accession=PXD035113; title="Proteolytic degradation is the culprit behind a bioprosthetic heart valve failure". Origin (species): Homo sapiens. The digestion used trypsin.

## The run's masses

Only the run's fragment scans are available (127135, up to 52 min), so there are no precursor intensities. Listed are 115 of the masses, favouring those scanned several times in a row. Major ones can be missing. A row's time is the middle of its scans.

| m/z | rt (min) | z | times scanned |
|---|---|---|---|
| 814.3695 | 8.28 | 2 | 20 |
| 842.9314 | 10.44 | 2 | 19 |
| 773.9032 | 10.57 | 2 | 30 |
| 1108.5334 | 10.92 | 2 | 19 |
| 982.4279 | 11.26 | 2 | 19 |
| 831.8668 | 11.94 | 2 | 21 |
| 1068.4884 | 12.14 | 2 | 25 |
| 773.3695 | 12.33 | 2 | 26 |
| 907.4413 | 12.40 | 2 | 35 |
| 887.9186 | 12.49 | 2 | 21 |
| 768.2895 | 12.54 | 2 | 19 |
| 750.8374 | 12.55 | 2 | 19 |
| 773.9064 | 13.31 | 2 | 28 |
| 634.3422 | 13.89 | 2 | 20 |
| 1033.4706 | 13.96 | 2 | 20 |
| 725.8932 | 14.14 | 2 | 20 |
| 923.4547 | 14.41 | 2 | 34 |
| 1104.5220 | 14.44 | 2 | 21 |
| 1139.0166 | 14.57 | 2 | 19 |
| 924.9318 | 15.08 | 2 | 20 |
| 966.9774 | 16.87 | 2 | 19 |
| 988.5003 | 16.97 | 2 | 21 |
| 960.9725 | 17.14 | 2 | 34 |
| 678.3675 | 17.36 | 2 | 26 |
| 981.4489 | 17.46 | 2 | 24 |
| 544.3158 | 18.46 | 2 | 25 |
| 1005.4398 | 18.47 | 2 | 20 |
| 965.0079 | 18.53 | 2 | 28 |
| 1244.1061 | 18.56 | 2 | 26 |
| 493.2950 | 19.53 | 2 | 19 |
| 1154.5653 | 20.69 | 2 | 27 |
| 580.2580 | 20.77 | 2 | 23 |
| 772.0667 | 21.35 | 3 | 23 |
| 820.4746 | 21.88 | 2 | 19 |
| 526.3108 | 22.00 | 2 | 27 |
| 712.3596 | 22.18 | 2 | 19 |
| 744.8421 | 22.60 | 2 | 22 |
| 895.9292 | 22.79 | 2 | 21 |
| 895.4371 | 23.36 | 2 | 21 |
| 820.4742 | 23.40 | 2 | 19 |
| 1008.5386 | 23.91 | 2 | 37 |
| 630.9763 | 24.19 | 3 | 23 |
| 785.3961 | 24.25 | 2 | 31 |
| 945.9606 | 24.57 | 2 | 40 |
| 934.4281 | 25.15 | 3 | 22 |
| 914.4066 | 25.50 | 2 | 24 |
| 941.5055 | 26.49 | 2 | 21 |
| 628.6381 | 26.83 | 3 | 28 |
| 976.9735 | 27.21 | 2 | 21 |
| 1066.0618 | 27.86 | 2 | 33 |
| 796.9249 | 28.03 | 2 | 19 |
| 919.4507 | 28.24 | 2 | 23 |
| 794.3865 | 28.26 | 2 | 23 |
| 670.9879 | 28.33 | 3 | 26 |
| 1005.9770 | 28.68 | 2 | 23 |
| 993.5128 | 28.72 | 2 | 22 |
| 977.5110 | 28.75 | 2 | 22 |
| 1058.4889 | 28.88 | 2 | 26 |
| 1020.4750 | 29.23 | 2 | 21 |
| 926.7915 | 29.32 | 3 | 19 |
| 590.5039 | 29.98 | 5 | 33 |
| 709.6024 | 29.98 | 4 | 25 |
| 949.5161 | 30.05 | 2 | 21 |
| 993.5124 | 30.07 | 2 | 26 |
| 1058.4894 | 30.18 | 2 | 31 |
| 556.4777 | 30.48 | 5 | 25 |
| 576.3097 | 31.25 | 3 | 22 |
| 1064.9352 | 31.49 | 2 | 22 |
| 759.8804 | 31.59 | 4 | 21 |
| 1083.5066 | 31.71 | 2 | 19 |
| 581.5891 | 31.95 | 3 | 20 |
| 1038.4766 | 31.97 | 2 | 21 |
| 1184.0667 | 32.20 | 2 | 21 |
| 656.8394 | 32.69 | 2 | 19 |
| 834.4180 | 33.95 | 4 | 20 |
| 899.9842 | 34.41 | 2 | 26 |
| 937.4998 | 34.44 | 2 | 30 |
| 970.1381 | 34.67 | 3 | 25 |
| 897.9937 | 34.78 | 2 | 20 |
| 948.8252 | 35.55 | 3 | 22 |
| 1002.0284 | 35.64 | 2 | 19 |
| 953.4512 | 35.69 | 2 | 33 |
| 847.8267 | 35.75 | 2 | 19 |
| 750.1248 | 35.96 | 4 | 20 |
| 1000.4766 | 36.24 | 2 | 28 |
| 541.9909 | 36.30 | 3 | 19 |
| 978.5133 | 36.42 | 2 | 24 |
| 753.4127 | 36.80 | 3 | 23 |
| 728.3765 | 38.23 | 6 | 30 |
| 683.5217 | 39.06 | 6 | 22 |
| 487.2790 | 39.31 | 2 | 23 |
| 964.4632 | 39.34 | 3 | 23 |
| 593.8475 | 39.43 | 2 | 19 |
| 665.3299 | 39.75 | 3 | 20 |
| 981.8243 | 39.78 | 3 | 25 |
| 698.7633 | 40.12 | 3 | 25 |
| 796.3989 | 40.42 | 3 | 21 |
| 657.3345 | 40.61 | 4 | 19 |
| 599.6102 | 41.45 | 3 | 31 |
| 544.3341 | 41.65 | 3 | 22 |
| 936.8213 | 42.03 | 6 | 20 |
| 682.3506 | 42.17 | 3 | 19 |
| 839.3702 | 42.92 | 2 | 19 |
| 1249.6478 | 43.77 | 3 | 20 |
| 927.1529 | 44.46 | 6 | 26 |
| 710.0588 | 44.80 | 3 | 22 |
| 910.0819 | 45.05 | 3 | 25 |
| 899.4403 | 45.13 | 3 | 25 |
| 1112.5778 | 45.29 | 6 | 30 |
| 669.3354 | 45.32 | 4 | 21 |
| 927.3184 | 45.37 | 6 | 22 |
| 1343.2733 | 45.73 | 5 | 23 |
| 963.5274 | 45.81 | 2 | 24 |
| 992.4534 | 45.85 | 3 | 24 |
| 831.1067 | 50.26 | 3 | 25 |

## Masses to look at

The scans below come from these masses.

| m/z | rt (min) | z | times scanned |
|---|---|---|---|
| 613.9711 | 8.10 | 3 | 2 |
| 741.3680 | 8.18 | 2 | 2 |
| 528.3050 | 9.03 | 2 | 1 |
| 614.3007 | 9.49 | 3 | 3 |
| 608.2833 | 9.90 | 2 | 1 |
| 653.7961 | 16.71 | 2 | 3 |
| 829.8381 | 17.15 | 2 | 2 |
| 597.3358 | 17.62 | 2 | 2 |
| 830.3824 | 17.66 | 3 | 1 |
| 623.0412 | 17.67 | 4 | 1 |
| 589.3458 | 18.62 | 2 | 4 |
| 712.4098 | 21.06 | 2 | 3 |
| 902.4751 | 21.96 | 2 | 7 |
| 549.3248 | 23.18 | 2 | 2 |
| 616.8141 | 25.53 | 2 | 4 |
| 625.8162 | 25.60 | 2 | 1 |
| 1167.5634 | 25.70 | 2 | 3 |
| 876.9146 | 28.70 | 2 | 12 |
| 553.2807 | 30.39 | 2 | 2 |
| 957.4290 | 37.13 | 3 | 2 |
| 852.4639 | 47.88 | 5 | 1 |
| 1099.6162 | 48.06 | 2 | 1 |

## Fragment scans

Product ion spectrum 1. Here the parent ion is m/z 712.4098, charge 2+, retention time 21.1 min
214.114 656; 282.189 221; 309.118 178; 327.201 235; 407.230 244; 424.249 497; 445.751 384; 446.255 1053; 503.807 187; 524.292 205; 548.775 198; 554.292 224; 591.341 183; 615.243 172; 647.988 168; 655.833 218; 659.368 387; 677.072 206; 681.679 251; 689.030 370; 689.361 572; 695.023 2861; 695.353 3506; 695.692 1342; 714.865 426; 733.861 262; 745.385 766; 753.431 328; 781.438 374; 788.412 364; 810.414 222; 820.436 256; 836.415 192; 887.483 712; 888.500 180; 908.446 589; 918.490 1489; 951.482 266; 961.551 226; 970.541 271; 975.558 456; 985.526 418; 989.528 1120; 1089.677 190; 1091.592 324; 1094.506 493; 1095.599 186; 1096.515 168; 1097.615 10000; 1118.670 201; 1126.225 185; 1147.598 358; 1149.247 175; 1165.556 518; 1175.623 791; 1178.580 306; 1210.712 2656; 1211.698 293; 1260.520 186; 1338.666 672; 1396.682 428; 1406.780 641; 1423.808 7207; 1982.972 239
Interpreted peaks:
- y5, 659.37
- y6 +E, 788.41
- y7 +V, 887.48
- y9 +PI, 1097.62
- y10 +L, 1210.71
- b3 +VNL, 327.20
- b4 +P, 424.25
- b4-NH3, 407.23
- precursor, 1423.81
Proposed sequence: VNLPIVERPVC(+57.02)K (0.50); else VNLPLVERPVC(+57.02)K (0.50)

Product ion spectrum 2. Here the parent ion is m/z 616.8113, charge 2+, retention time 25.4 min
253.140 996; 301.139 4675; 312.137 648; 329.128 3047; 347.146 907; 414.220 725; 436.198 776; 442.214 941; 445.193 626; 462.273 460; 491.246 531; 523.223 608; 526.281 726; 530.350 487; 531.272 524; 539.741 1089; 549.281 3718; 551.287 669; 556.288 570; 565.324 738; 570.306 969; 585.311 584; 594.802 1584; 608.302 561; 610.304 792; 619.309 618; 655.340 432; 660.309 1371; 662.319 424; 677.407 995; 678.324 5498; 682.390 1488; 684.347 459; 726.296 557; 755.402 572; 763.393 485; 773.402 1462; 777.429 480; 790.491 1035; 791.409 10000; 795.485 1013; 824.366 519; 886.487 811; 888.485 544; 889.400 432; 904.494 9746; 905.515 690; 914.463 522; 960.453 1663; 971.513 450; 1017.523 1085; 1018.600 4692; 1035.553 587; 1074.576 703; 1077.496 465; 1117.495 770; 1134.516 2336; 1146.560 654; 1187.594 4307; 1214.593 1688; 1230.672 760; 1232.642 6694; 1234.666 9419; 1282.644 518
Interpreted peaks:
- y3 +C(+57.02)TR, 436.20
- y4 +I, 549.28
- y5 +E, 678.32
- y6 +L, 791.41
- y7 +I, 904.49
- b3 +NT(-18.01)M, 329.13
- b4 +I, 442.21
- b6 +LE, 684.35
- y4-H2O, 531.27
- y5-H2O, 660.31
- y6-H2O, 773.40
- y7-H2O, 886.49
- y8-H2O, 1017.52
- a4, 414.22
- precursor-NH3++, 608.30
Proposed sequence: NT(-18.01)MILEIC(+57.02)TR (0.80)

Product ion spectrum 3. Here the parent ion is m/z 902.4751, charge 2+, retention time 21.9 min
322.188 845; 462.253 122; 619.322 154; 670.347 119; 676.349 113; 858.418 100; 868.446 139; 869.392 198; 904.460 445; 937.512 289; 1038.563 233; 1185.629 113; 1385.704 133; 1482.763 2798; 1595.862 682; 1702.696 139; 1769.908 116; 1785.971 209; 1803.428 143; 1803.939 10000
Interpreted peaks:
- y4, 462.25
- y6 +HA, 670.35
- y9 +PAV, 937.51
- y10 +T, 1038.56
- y11 +F, 1185.63
- y13 +AE, 1385.70
- y14 +P, 1482.76
- y15 +L, 1595.86
- b3 +AHL, 322.19
- b6 +PAE, 619.32
- precursor, 1803.94
Proposed sequence: AHLPAEFTPAVHASLDK (0.99)

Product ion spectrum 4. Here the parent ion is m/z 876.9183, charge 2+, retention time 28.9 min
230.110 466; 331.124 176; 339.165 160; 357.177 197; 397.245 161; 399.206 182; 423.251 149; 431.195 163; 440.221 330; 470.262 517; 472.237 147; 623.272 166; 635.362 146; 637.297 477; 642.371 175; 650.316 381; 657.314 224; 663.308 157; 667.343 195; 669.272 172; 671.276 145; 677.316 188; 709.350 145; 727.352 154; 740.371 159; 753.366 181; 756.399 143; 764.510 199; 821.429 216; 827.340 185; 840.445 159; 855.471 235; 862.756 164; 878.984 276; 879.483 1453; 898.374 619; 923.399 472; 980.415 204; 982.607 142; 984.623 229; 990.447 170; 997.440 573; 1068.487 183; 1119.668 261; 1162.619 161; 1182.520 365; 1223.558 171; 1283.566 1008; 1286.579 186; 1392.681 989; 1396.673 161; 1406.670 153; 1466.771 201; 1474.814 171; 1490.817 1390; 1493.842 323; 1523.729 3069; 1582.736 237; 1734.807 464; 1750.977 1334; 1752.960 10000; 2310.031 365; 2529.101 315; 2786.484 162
Interpreted peaks:
- y2 +PN, 230.11
- y7, 827.34
- y8 +A, 898.37
- y9 +V, 997.44
- y10 +A, 1068.49
- y11 +N, 1182.52
- y12 +T, 1283.57
- y13 +L, 1396.67
- y15 +DA, 1582.74
- b4, 357.18
- b5 +L, 470.26
- b8 +TNA, 756.40
- b9 +V, 855.47
- b12 +AHV, 1162.62
- b14 +DD, 1392.68
- b15 +M, 1523.73
- y9-NH3, 980.42
- b4-H2O, 339.17
- b7-H2O, 667.34
- b15-H2O++, 753.37
Proposed sequence: VADALTNAVAHVDDMPN (0.99)

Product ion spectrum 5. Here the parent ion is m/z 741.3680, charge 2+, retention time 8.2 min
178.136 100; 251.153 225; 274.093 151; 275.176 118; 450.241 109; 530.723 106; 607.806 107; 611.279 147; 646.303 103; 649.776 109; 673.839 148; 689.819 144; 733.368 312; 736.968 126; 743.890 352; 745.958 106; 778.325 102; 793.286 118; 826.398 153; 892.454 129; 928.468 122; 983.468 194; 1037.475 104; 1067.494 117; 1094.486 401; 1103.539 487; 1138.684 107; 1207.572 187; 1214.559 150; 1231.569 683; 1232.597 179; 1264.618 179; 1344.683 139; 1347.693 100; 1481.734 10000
Interpreted peaks:
- y3 +GAK, 275.18
- y11, 1103.54
- y13 +IQ, 1344.68
- b2 +HI, 251.15
- b4 +QA, 450.24
- b10, 1094.49
- b11 +I, 1207.57
- b12 +G, 1264.62
- y12-NH3, 1214.56
- b7-NH3, 778.33
- precursor, 1481.73
Proposed sequence: HIQAGQC(+57.02)GNQIGAK (0.90)

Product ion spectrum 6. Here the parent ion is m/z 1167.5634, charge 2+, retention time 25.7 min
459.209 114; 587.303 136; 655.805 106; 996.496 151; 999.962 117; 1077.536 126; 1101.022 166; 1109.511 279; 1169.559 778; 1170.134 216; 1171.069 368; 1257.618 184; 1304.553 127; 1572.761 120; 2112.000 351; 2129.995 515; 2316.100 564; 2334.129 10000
Interpreted peaks:
- b4, 459.21
- b5 +K, 587.30
- b11, 1257.62
- b14 +TDV, 1572.76
- b19, 2130.00
- b18-H2O++, 999.96
- b19-H2O, 2112.00
- precursor, 2334.13
Proposed sequence: TEIDKPSQMQVTDVQDNSISV (0.90)

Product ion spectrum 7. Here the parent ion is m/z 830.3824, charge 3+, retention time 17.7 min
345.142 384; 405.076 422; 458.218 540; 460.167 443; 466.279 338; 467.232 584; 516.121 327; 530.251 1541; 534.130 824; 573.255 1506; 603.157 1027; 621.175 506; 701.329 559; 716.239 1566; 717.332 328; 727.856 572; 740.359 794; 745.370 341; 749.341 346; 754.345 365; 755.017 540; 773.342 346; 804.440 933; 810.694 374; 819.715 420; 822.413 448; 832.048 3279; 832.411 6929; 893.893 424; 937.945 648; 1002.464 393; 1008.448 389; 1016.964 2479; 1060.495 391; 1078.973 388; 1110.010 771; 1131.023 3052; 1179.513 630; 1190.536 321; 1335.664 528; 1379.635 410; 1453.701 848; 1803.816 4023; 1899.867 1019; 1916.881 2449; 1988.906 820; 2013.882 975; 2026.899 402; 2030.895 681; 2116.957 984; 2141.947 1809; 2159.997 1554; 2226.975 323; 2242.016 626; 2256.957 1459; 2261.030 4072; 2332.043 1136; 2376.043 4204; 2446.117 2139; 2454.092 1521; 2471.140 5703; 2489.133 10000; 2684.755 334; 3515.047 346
Interpreted peaks:
- y3 +YKR, 466.28
- y11, 1379.64
- y15, 1803.82
- y16 +I, 1916.88
- y18 +QD, 2160.00
- y19 +T, 2261.03
- y19++, 1131.02
- y19+++, 754.35
- y20 +D, 2376.04
- b4, 458.22
- b5 +D, 573.26
- y15-NH3++, 893.89
- y16-NH3, 1899.87
- y17-H2O, 2013.88
- y18-H2O, 2141.95
- y20-H2O++, 1179.51
- precursor, 2489.13
- DTQ internal, 345.14
- DTQD internal, 460.17
Proposed sequence: IDTQDIEASHYRGYGN(+0.98)SDYKR (0.55)

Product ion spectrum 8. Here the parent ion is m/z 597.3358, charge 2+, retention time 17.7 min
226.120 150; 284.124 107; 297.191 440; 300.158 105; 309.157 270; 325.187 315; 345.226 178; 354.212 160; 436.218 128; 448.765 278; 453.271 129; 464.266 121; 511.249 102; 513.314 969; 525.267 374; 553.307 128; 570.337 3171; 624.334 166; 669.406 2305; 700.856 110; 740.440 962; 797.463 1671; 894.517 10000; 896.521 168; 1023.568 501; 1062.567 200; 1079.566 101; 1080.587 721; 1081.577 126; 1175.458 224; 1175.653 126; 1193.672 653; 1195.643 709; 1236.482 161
Interpreted peaks:
- y3 +LGR, 345.23
- y7, 740.44
- b3 +(+43.01)-APL, 325.19
- b5 +EV, 553.31
- y6-NH3, 624.33
- b4-H2O, 436.22
- a3, 297.19
Proposed sequence: (+43.01)-APLEVPQALGR (0.35)

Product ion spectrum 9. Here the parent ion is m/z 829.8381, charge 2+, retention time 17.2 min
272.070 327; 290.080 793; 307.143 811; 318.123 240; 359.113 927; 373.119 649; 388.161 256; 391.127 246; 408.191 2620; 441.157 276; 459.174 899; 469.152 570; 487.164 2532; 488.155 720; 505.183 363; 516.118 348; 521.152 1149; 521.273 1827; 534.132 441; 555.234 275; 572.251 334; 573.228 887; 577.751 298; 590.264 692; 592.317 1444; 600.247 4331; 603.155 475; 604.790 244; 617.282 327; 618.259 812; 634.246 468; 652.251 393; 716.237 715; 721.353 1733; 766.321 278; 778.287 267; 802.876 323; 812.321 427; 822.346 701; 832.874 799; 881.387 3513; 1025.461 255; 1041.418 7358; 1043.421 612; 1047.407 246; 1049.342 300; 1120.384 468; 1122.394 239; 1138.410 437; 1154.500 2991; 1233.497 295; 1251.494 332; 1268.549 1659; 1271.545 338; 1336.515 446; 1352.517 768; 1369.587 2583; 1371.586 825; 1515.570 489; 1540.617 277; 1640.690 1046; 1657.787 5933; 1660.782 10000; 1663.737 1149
Interpreted peaks:
- y2 +C(+57.02)K, 307.14
- y3 +T, 408.19
- y4 +L, 521.27
- y5 +A, 592.32
- y6 +E, 721.35
- y7 +C(+57.02), 881.39
- y8 +C(+57.02), 1041.42
- y9 +L, 1154.50
- y9++, 577.75
- y10 +N, 1268.55
- y11 +T, 1369.59
- b2 +EC(+57.02), 290.08
- b3 +T, 391.13
- b5 +NL, 618.26
- b6 +C(+57.02), 778.29
- b9 +C(+57.02)EA, 1138.41
- b10 +L, 1251.49
- b11 +T, 1352.52
- b2-H2O, 272.07
- b3-H2O, 373.12
- b4-H2O, 487.16
- b5-H2O, 600.25
- b8-H2O, 1049.34
- b9-H2O, 1120.38
- a5, 590.26
- C(+57.02)C(+57.02)EA internal, 521.15
Proposed sequence: EC(+57.02)TNLC(+57.02)C(+57.02)EALTC(+57.02)K (0.99)

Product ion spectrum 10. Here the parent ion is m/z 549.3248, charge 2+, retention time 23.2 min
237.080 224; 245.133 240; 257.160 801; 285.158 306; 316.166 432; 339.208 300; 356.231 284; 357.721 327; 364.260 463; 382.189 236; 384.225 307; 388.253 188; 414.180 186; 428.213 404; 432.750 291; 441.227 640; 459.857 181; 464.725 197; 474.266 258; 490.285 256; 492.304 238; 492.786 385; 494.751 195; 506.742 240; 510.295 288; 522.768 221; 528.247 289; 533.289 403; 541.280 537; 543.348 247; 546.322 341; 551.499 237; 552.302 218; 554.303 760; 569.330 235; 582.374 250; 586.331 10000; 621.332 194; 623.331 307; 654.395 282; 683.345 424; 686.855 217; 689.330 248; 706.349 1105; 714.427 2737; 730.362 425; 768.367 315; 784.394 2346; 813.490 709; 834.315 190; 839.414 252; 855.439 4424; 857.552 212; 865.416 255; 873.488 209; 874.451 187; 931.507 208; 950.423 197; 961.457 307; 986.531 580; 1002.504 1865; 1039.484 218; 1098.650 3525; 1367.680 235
Interpreted peaks:
- y6, 586.33
- y7 +K, 714.43
- y7++, 357.72
- y8 +V, 813.49
- y10++ +GL, 492.30
- b4, 285.16
- b5 +V, 384.23
- a4, 257.16
- a5, 356.23
Proposed sequence: GGGLVKPGGSLR (0.40)

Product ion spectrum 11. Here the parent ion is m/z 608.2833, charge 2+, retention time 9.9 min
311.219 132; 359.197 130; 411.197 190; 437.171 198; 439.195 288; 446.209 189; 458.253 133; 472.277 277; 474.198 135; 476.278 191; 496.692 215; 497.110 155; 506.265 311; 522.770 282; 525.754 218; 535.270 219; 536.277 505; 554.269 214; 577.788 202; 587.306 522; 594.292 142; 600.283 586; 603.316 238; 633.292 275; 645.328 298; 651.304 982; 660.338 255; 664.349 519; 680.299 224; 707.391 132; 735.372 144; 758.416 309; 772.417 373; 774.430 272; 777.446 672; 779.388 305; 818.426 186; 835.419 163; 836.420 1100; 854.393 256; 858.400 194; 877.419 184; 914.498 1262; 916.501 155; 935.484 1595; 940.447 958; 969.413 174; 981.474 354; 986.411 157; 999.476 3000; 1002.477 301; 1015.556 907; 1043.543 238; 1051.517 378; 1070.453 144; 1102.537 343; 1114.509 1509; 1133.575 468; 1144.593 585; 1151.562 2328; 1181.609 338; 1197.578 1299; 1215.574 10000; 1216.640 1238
Interpreted peaks:
- y4, 536.28
- y5 +D, 651.30
- y6 +K, 779.39
- y7 +G, 836.42
- y8 +Y, 999.48
- y9 +D, 1114.51
- b4, 437.17
- b6 +KD, 680.30
- y4-CH4SO, 472.28
- y5-CH4SO, 587.31
- y5-H2O, 633.29
- y7-CH4SO, 772.42
- y8-CH4SO, 935.48
- y8-H2O, 981.47
Proposed sequence: TDYGKDLM(+15.99)EK (0.99)

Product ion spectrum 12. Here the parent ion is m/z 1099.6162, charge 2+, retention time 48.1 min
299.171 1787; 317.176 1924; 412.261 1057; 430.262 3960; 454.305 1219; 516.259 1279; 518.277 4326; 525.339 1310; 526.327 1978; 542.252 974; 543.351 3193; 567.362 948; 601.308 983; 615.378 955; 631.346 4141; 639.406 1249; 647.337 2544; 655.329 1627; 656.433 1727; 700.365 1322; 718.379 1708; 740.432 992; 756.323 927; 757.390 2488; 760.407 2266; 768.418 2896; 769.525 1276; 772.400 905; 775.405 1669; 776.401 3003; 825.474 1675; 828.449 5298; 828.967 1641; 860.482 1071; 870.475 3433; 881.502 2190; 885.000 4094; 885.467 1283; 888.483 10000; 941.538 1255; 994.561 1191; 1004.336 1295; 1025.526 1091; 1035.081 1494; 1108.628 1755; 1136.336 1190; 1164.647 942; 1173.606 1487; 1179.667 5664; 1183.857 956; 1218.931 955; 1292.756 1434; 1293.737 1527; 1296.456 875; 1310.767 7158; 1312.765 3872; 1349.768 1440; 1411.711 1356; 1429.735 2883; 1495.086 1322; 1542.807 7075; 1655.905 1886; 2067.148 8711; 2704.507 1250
Interpreted peaks:
- y3 +NAI, 317.18
- y4 +L, 430.26
- y5 +L, 543.35
- y6 +L, 656.43
- y7 +L, 769.53
- y12, 1310.77
- b5, 631.35
- b6 +S, 718.38
- b7 +G, 775.41
- b8 +L, 888.48
- b13, 1429.74
- b14 +L, 1542.81
- b15 +L, 1655.91
- b19, 2067.15
- y3-H2O, 299.17
- y5-NH3, 526.33
- y6-NH3, 639.41
- y12-H2O, 1292.76
- y12-NH3, 1293.74
- b6-H2O, 700.37
- b7-H2O, 757.39
- b8-H2O, 870.48
- b13-H2O, 1411.71
- LLLN internal, 454.31
- PEDTVL internal, 655.33
Proposed sequence: IQEFLSGLPEDTVLLLLNAI (0.99)

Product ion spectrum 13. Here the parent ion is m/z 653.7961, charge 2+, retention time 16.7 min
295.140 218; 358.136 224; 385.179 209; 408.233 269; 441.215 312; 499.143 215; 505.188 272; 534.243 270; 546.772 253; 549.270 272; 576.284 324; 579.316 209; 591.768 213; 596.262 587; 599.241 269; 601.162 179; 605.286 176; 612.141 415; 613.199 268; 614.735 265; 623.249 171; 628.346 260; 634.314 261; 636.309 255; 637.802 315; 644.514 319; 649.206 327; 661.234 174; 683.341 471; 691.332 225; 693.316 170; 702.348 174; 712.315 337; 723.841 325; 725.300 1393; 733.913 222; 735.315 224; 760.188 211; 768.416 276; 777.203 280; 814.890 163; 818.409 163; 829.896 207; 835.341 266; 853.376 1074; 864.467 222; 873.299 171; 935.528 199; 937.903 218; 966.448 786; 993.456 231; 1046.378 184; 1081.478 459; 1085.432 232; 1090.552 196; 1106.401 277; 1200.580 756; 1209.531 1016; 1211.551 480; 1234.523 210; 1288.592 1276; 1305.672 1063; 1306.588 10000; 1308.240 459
Interpreted peaks:
- y4, 596.26
- y5 +E, 725.30
- y6 +Q, 853.38
- y7 +L, 966.45
- y8 +D, 1081.48
- y10 +GA, 1209.53
- y6-H2O, 835.34
- b7-H2O, 693.32
- precursor, 1306.59
Proposed sequence: PGADLQENFC(+57.02)R (0.99)

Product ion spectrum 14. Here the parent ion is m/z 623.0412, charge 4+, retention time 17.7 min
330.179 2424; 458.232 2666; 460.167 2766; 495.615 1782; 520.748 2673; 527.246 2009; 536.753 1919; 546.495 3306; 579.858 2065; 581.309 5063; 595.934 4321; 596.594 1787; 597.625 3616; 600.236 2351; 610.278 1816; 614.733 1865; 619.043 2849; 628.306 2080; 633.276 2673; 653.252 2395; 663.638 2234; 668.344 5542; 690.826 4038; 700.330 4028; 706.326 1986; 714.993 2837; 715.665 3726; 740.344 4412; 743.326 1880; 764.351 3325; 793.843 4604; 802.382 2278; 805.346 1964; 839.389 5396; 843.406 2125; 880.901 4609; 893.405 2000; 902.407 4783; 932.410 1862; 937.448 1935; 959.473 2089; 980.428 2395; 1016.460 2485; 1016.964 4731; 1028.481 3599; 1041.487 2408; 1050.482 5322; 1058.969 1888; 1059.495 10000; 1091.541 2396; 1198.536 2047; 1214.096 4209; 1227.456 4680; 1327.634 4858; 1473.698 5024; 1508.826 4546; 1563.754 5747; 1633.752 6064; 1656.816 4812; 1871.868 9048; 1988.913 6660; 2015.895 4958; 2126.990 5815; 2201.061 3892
Interpreted peaks:
- y4, 581.31
- y5 +S, 668.34
- y7 +GN, 839.39
- y9 +GY, 1059.50
- y13++, 802.38
- y15++ +EA, 902.41
- y17++ +DI, 1016.46
- b4, 458.23
- y9-H2O, 1041.49
- y10-H2O, 1198.54
- y13-NH3++, 793.84
- y15-H2O++, 893.41
- b14-NH3, 1633.75
- y17++ isotope, 1016.96
Proposed sequence: IDTQDIEASHYR(+0.98)GYGNSDYKR (0.30); else IDTQDIEASHYRGYGN(+0.98)SDYKR (0.05)

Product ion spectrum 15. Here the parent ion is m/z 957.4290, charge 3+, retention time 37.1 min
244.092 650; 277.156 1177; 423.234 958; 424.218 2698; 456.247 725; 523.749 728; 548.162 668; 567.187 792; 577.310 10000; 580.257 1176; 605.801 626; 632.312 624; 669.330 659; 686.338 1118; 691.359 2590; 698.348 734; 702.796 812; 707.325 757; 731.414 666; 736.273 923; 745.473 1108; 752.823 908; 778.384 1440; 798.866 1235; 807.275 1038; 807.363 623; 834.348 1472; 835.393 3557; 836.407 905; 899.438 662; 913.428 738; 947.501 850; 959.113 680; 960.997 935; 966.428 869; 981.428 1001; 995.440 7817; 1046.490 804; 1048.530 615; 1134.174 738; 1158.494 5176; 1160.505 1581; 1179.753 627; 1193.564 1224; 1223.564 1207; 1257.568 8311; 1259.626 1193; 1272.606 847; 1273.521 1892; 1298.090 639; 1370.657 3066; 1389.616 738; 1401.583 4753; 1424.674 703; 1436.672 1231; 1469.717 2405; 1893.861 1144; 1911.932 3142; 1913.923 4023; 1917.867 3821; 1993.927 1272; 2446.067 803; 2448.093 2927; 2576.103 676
Interpreted peaks:
- y3 +TFR, 423.23
- y5 +PG, 577.31
- y6 +N, 691.36
- y7 +S, 778.38
- y8 +G, 835.39
- y11 +DYC(+57.02), 1273.52
- y12 +Q, 1401.58
- y14++ +LV, 807.36
- b2 +YL, 277.16
- b3 +F, 424.22
- b8, 995.44
- b9 +Y, 1158.49
- b10 +V, 1257.57
- b11 +L, 1370.66
- b12 +V, 1469.72
- b21, 2448.09
- y14-NH3++, 798.87
- y22-H2O, 2576.10
- QD internal, 244.09
- LVQD internal, 456.25
- QDYC(+57.02) internal, 567.19
Proposed sequence: YLFPGEC(+57.02)QYVLVQDYC(+57.02)GSNPGTFR (0.90)

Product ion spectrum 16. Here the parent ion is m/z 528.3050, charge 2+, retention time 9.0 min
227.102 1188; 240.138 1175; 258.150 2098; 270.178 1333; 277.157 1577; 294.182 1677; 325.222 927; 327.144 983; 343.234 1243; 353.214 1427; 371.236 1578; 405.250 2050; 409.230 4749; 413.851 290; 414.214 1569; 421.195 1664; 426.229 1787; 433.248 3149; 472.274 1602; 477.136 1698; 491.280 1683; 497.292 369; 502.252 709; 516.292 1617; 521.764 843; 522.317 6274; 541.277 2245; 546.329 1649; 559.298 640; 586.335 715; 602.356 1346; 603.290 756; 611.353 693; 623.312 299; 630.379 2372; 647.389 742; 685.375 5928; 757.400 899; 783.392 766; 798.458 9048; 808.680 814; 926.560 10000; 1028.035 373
Interpreted peaks:
- y3 +HPR, 409.23
- y4 +I, 522.32
- y5 +Y, 685.38
- y6 +I, 798.46
- y7 +K, 926.56
- b2 +EK, 258.15
- b3 +I, 371.24
- b5 +YI, 647.39
- b2-H2O, 240.14
- b3-H2O, 353.21
- a3, 343.23
- IY internal, 277.16
- KIY internal, 405.25
- YIH internal, 414.21
Proposed sequence: EKIYIHPR (0.98)

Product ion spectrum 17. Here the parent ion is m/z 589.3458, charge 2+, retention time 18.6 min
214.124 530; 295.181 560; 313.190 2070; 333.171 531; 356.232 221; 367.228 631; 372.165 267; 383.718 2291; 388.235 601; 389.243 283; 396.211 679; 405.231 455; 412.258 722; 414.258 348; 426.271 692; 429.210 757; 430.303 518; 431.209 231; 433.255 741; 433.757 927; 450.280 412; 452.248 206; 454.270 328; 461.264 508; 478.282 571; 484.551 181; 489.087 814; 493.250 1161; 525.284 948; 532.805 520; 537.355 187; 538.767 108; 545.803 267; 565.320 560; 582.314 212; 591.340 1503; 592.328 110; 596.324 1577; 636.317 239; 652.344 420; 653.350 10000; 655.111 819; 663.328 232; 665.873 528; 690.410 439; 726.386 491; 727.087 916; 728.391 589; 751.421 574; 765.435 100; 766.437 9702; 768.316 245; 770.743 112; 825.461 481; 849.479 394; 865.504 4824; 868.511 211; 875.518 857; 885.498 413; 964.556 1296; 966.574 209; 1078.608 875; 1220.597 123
Interpreted peaks:
- y3 +NVR, 388.24
- y4 +H, 525.28
- y5 +A, 596.32
- y6 +G, 653.35
- y7 +L, 766.44
- y7++, 383.72
- y8 +V, 865.50
- y8++, 433.26
- y9 +V, 964.56
- y10 +N, 1078.61
- b3 +VNV, 313.19
- b4 +V, 412.26
- y6-NH3, 636.32
- b3-H2O, 295.18
- NVVL internal, 426.27
Proposed sequence: VNVVLGAHNVR (0.99)

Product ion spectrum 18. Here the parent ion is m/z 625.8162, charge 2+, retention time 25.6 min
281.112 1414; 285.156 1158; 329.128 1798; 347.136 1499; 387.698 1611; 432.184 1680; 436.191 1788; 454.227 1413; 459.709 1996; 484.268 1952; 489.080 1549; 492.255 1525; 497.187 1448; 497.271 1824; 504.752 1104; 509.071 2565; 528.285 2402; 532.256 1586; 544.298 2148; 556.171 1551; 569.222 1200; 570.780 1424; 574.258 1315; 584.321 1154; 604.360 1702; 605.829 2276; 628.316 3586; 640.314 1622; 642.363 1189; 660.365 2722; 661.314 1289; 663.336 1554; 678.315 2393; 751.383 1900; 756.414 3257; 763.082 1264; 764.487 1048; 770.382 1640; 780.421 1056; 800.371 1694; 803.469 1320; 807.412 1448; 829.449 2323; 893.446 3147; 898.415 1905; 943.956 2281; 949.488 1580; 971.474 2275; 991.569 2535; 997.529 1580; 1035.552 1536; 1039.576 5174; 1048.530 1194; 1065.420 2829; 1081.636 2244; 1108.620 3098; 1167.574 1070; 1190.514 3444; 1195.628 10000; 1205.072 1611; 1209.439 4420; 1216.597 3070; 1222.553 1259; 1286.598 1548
Interpreted peaks:
- y3 +C(+57.02)TR, 436.19
- y5 +EI, 678.32
- y8 +MIL, 1035.55
- b3 +NTM, 347.14
- y4-NH3, 532.26
- y6-NH3++, 387.70
- b3-H2O, 329.13
Proposed sequence: NTMILEIC(+57.02)TR (0.90)

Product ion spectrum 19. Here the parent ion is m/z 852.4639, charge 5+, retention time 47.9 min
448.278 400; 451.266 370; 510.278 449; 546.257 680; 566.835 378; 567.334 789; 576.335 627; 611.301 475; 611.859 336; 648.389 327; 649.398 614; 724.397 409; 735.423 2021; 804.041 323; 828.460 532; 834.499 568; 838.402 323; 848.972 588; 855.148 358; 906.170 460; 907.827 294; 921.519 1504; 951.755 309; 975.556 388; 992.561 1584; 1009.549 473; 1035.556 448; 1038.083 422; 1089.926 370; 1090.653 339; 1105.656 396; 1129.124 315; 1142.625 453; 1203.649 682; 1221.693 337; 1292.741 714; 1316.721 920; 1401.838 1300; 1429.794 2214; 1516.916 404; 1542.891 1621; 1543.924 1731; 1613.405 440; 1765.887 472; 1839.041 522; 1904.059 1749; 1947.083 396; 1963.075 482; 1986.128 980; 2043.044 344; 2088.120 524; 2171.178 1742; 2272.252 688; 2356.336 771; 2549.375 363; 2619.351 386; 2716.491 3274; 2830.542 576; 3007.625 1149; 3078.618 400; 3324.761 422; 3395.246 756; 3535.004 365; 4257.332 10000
Interpreted peaks:
- y4, 448.28
- y6 +TV, 648.39
- y7 +S, 735.42
- y8 +V, 834.50
- y11++ +LAN, 566.84
- y27++, 1429.79
- b4, 451.27
- b9, 992.56
- b10 +L, 1105.66
Proposed sequence: LLSHS(+27.99)LLVTLASHLPSDFTPAVHASLDKFLANVSTVLTSK (0.30); else LLSHSLLVT(+27.99)LASHLPSDFTPAVHASLDKFLANVSTVLTSK (0.05)

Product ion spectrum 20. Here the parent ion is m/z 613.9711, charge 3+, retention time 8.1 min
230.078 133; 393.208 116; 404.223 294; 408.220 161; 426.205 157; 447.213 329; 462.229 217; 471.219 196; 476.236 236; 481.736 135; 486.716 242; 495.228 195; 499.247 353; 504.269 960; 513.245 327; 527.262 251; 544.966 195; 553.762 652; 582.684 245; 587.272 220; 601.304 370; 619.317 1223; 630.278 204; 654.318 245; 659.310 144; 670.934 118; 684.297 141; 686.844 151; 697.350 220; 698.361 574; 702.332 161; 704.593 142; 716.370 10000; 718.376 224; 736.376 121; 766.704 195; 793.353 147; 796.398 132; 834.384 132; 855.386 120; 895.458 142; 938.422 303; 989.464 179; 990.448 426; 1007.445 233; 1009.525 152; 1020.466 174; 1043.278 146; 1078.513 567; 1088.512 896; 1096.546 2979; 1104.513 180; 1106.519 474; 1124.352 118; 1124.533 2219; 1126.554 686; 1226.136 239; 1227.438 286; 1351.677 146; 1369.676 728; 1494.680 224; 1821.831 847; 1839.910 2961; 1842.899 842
Interpreted peaks:
- y4, 404.22
- y6 +NT, 619.32
- y7 +P, 716.37
- y8++ +V, 408.22
- y11 +DSS, 1104.51
- y13 +HK, 1369.68
- b2 +DN, 230.08
- b4 +LQ, 471.22
- b6 +HK, 736.38
- b7++ +D, 426.21
- b8 +S, 938.42
- b9++ +S, 513.25
- b10 +V, 1124.53
- y6-H2O, 601.30
- y7-H2O, 698.36
- y13-H2O, 1351.68
- b6-H2O, 718.38
- b7-NH3, 834.38
- b9-H2O, 1007.45
- b10-H2O, 1106.52
- b10-H2O++, 553.76
- b12-H2O++, 659.31
Proposed sequence: DNLQHKDSSVPNTGTAR (0.99)

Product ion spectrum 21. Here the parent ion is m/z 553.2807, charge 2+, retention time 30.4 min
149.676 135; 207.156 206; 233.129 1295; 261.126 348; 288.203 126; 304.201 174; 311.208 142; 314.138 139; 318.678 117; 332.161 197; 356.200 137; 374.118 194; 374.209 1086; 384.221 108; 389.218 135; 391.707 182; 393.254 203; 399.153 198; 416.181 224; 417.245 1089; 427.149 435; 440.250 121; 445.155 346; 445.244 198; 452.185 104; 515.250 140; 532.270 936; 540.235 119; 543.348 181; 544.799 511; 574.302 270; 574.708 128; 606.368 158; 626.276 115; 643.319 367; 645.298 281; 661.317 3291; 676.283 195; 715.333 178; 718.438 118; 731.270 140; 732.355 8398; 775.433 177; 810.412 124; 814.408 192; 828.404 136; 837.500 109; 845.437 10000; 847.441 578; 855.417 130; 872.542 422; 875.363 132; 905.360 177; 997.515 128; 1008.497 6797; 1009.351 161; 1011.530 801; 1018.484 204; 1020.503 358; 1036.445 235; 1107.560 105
Interpreted peaks:
- y2 +LR, 288.20
- y3 +E, 417.25
- y4 +D, 532.27
- y5 +E, 661.32
- y6 +A, 732.36
- y7 +L, 845.44
- y8 +Y, 1008.50
- b2 +PY, 261.13
- b3 +L, 374.21
- b4 +A, 445.24
- y4-NH3, 515.25
- y6-NH3, 715.33
- y7-NH3, 828.40
- b3-H2O, 356.20
- a2, 233.13
- EDE internal, 374.12
- AEDE internal, 445.16
Proposed sequence: PYLAEDELR (0.99)

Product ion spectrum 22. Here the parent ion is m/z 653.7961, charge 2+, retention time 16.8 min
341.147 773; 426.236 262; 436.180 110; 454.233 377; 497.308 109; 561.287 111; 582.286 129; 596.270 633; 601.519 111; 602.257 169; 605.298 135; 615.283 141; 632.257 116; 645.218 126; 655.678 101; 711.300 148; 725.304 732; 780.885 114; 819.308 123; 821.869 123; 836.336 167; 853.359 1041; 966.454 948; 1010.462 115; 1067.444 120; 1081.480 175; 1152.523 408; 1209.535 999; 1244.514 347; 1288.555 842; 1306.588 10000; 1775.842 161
The same precursor as scan 13 and at about the same time. Recurring here: that scan's y4, y5, y6, y7, y8 and y10.
Interpreted peaks:
- y4, 596.27
- y5 +E, 725.30
- y6 +Q, 853.36
- y7 +L, 966.45
- y8 +D, 1081.48
- y9 +A, 1152.52
- y10 +G, 1209.54
- b4, 341.15
- b5 +L, 454.23
- b6 +Q, 582.29
- y6-NH3, 836.34
- a5, 426.24
- precursor, 1306.59
Proposed sequence: PGADLQENFC(+57.02)R (0.99)

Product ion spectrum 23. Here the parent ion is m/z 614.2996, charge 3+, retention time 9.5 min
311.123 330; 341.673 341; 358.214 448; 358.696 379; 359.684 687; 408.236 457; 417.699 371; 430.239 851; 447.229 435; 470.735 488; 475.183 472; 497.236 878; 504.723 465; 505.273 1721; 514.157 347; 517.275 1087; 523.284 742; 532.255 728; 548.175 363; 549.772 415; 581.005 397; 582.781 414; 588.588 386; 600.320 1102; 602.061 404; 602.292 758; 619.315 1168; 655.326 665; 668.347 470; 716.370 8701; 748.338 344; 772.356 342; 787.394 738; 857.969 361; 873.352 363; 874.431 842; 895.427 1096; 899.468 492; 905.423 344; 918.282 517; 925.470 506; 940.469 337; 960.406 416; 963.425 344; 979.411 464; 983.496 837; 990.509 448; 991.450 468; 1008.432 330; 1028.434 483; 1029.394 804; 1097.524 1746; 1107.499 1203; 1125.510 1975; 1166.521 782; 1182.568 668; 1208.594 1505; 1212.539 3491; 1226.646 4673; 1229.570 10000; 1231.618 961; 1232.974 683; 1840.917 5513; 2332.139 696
Interpreted peaks:
- y5, 505.27
- y6 +N, 619.32
- y7 +P, 716.37
- b10, 1125.51
- y6-NH3, 602.29
- b7-H2O++, 417.70
- b9-H2O, 1008.43
- b9-H2O++, 504.72
- b10-H2O, 1107.50
- a10, 1097.52
Proposed sequence: DN(+0.98)LQHKDSSVPNTGTAR (0.50); else DNLQ(+0.98)HKDSSVPNTGTAR (0.05)

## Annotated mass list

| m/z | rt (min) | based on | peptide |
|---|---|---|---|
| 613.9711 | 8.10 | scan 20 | DNLQHKDSSVPNTGTAR |
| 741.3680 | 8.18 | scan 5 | HIQAGQC(+57.02)GNQIGAK |
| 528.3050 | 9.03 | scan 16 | EKIYIHPR |
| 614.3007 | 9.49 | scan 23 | DN(+0.98)LQHKDSSVPNTGTAR (only a guess) |
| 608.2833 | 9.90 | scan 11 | TDYGKDLM(+15.99)EK |
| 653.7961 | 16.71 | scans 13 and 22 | PGADLQENFC(+57.02)R |
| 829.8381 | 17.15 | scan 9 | EC(+57.02)TNLC(+57.02)C(+57.02)EALTC(+57.02)K |
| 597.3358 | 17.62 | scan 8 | (+43.01)-APLEVPQALGR (only a guess) |
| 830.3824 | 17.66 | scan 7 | IDTQDIEASHYRGYGN(+0.98)SDYKR (uncertain) |
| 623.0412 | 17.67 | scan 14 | IDTQDIEASHYR(+0.98)GYGNSDYKR (only a guess) |
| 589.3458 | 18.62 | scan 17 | VNVVLGAHNVR |
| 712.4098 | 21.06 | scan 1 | VNLPIVERPVC(+57.02)K (I or L uncertain) |
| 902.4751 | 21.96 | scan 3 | AHLPAEFTPAVHASLDK |
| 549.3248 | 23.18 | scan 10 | GGGLVKPGGSLR (only a guess) |
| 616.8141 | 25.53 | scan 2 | NT(-18.01)MILEIC(+57.02)TR (uncertain) |
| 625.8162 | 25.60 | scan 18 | NTMILEIC(+57.02)TR |
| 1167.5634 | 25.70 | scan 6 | TEIDKPSQMQVTDVQDNSISV |
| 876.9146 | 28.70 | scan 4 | VADALTNAVAHVDDMPN |
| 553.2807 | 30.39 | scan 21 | PYLAEDELR |
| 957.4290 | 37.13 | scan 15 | YLFPGEC(+57.02)QYVLVQDYC(+57.02)GSNPGTFR |
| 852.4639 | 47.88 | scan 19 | LLSHS(+27.99)LLVTLASHLPSDFTPAVHASLDKFLANVSTVLTSK (only a guess) |
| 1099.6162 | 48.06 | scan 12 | IQEFLSGLPEDTVLLLLNAI |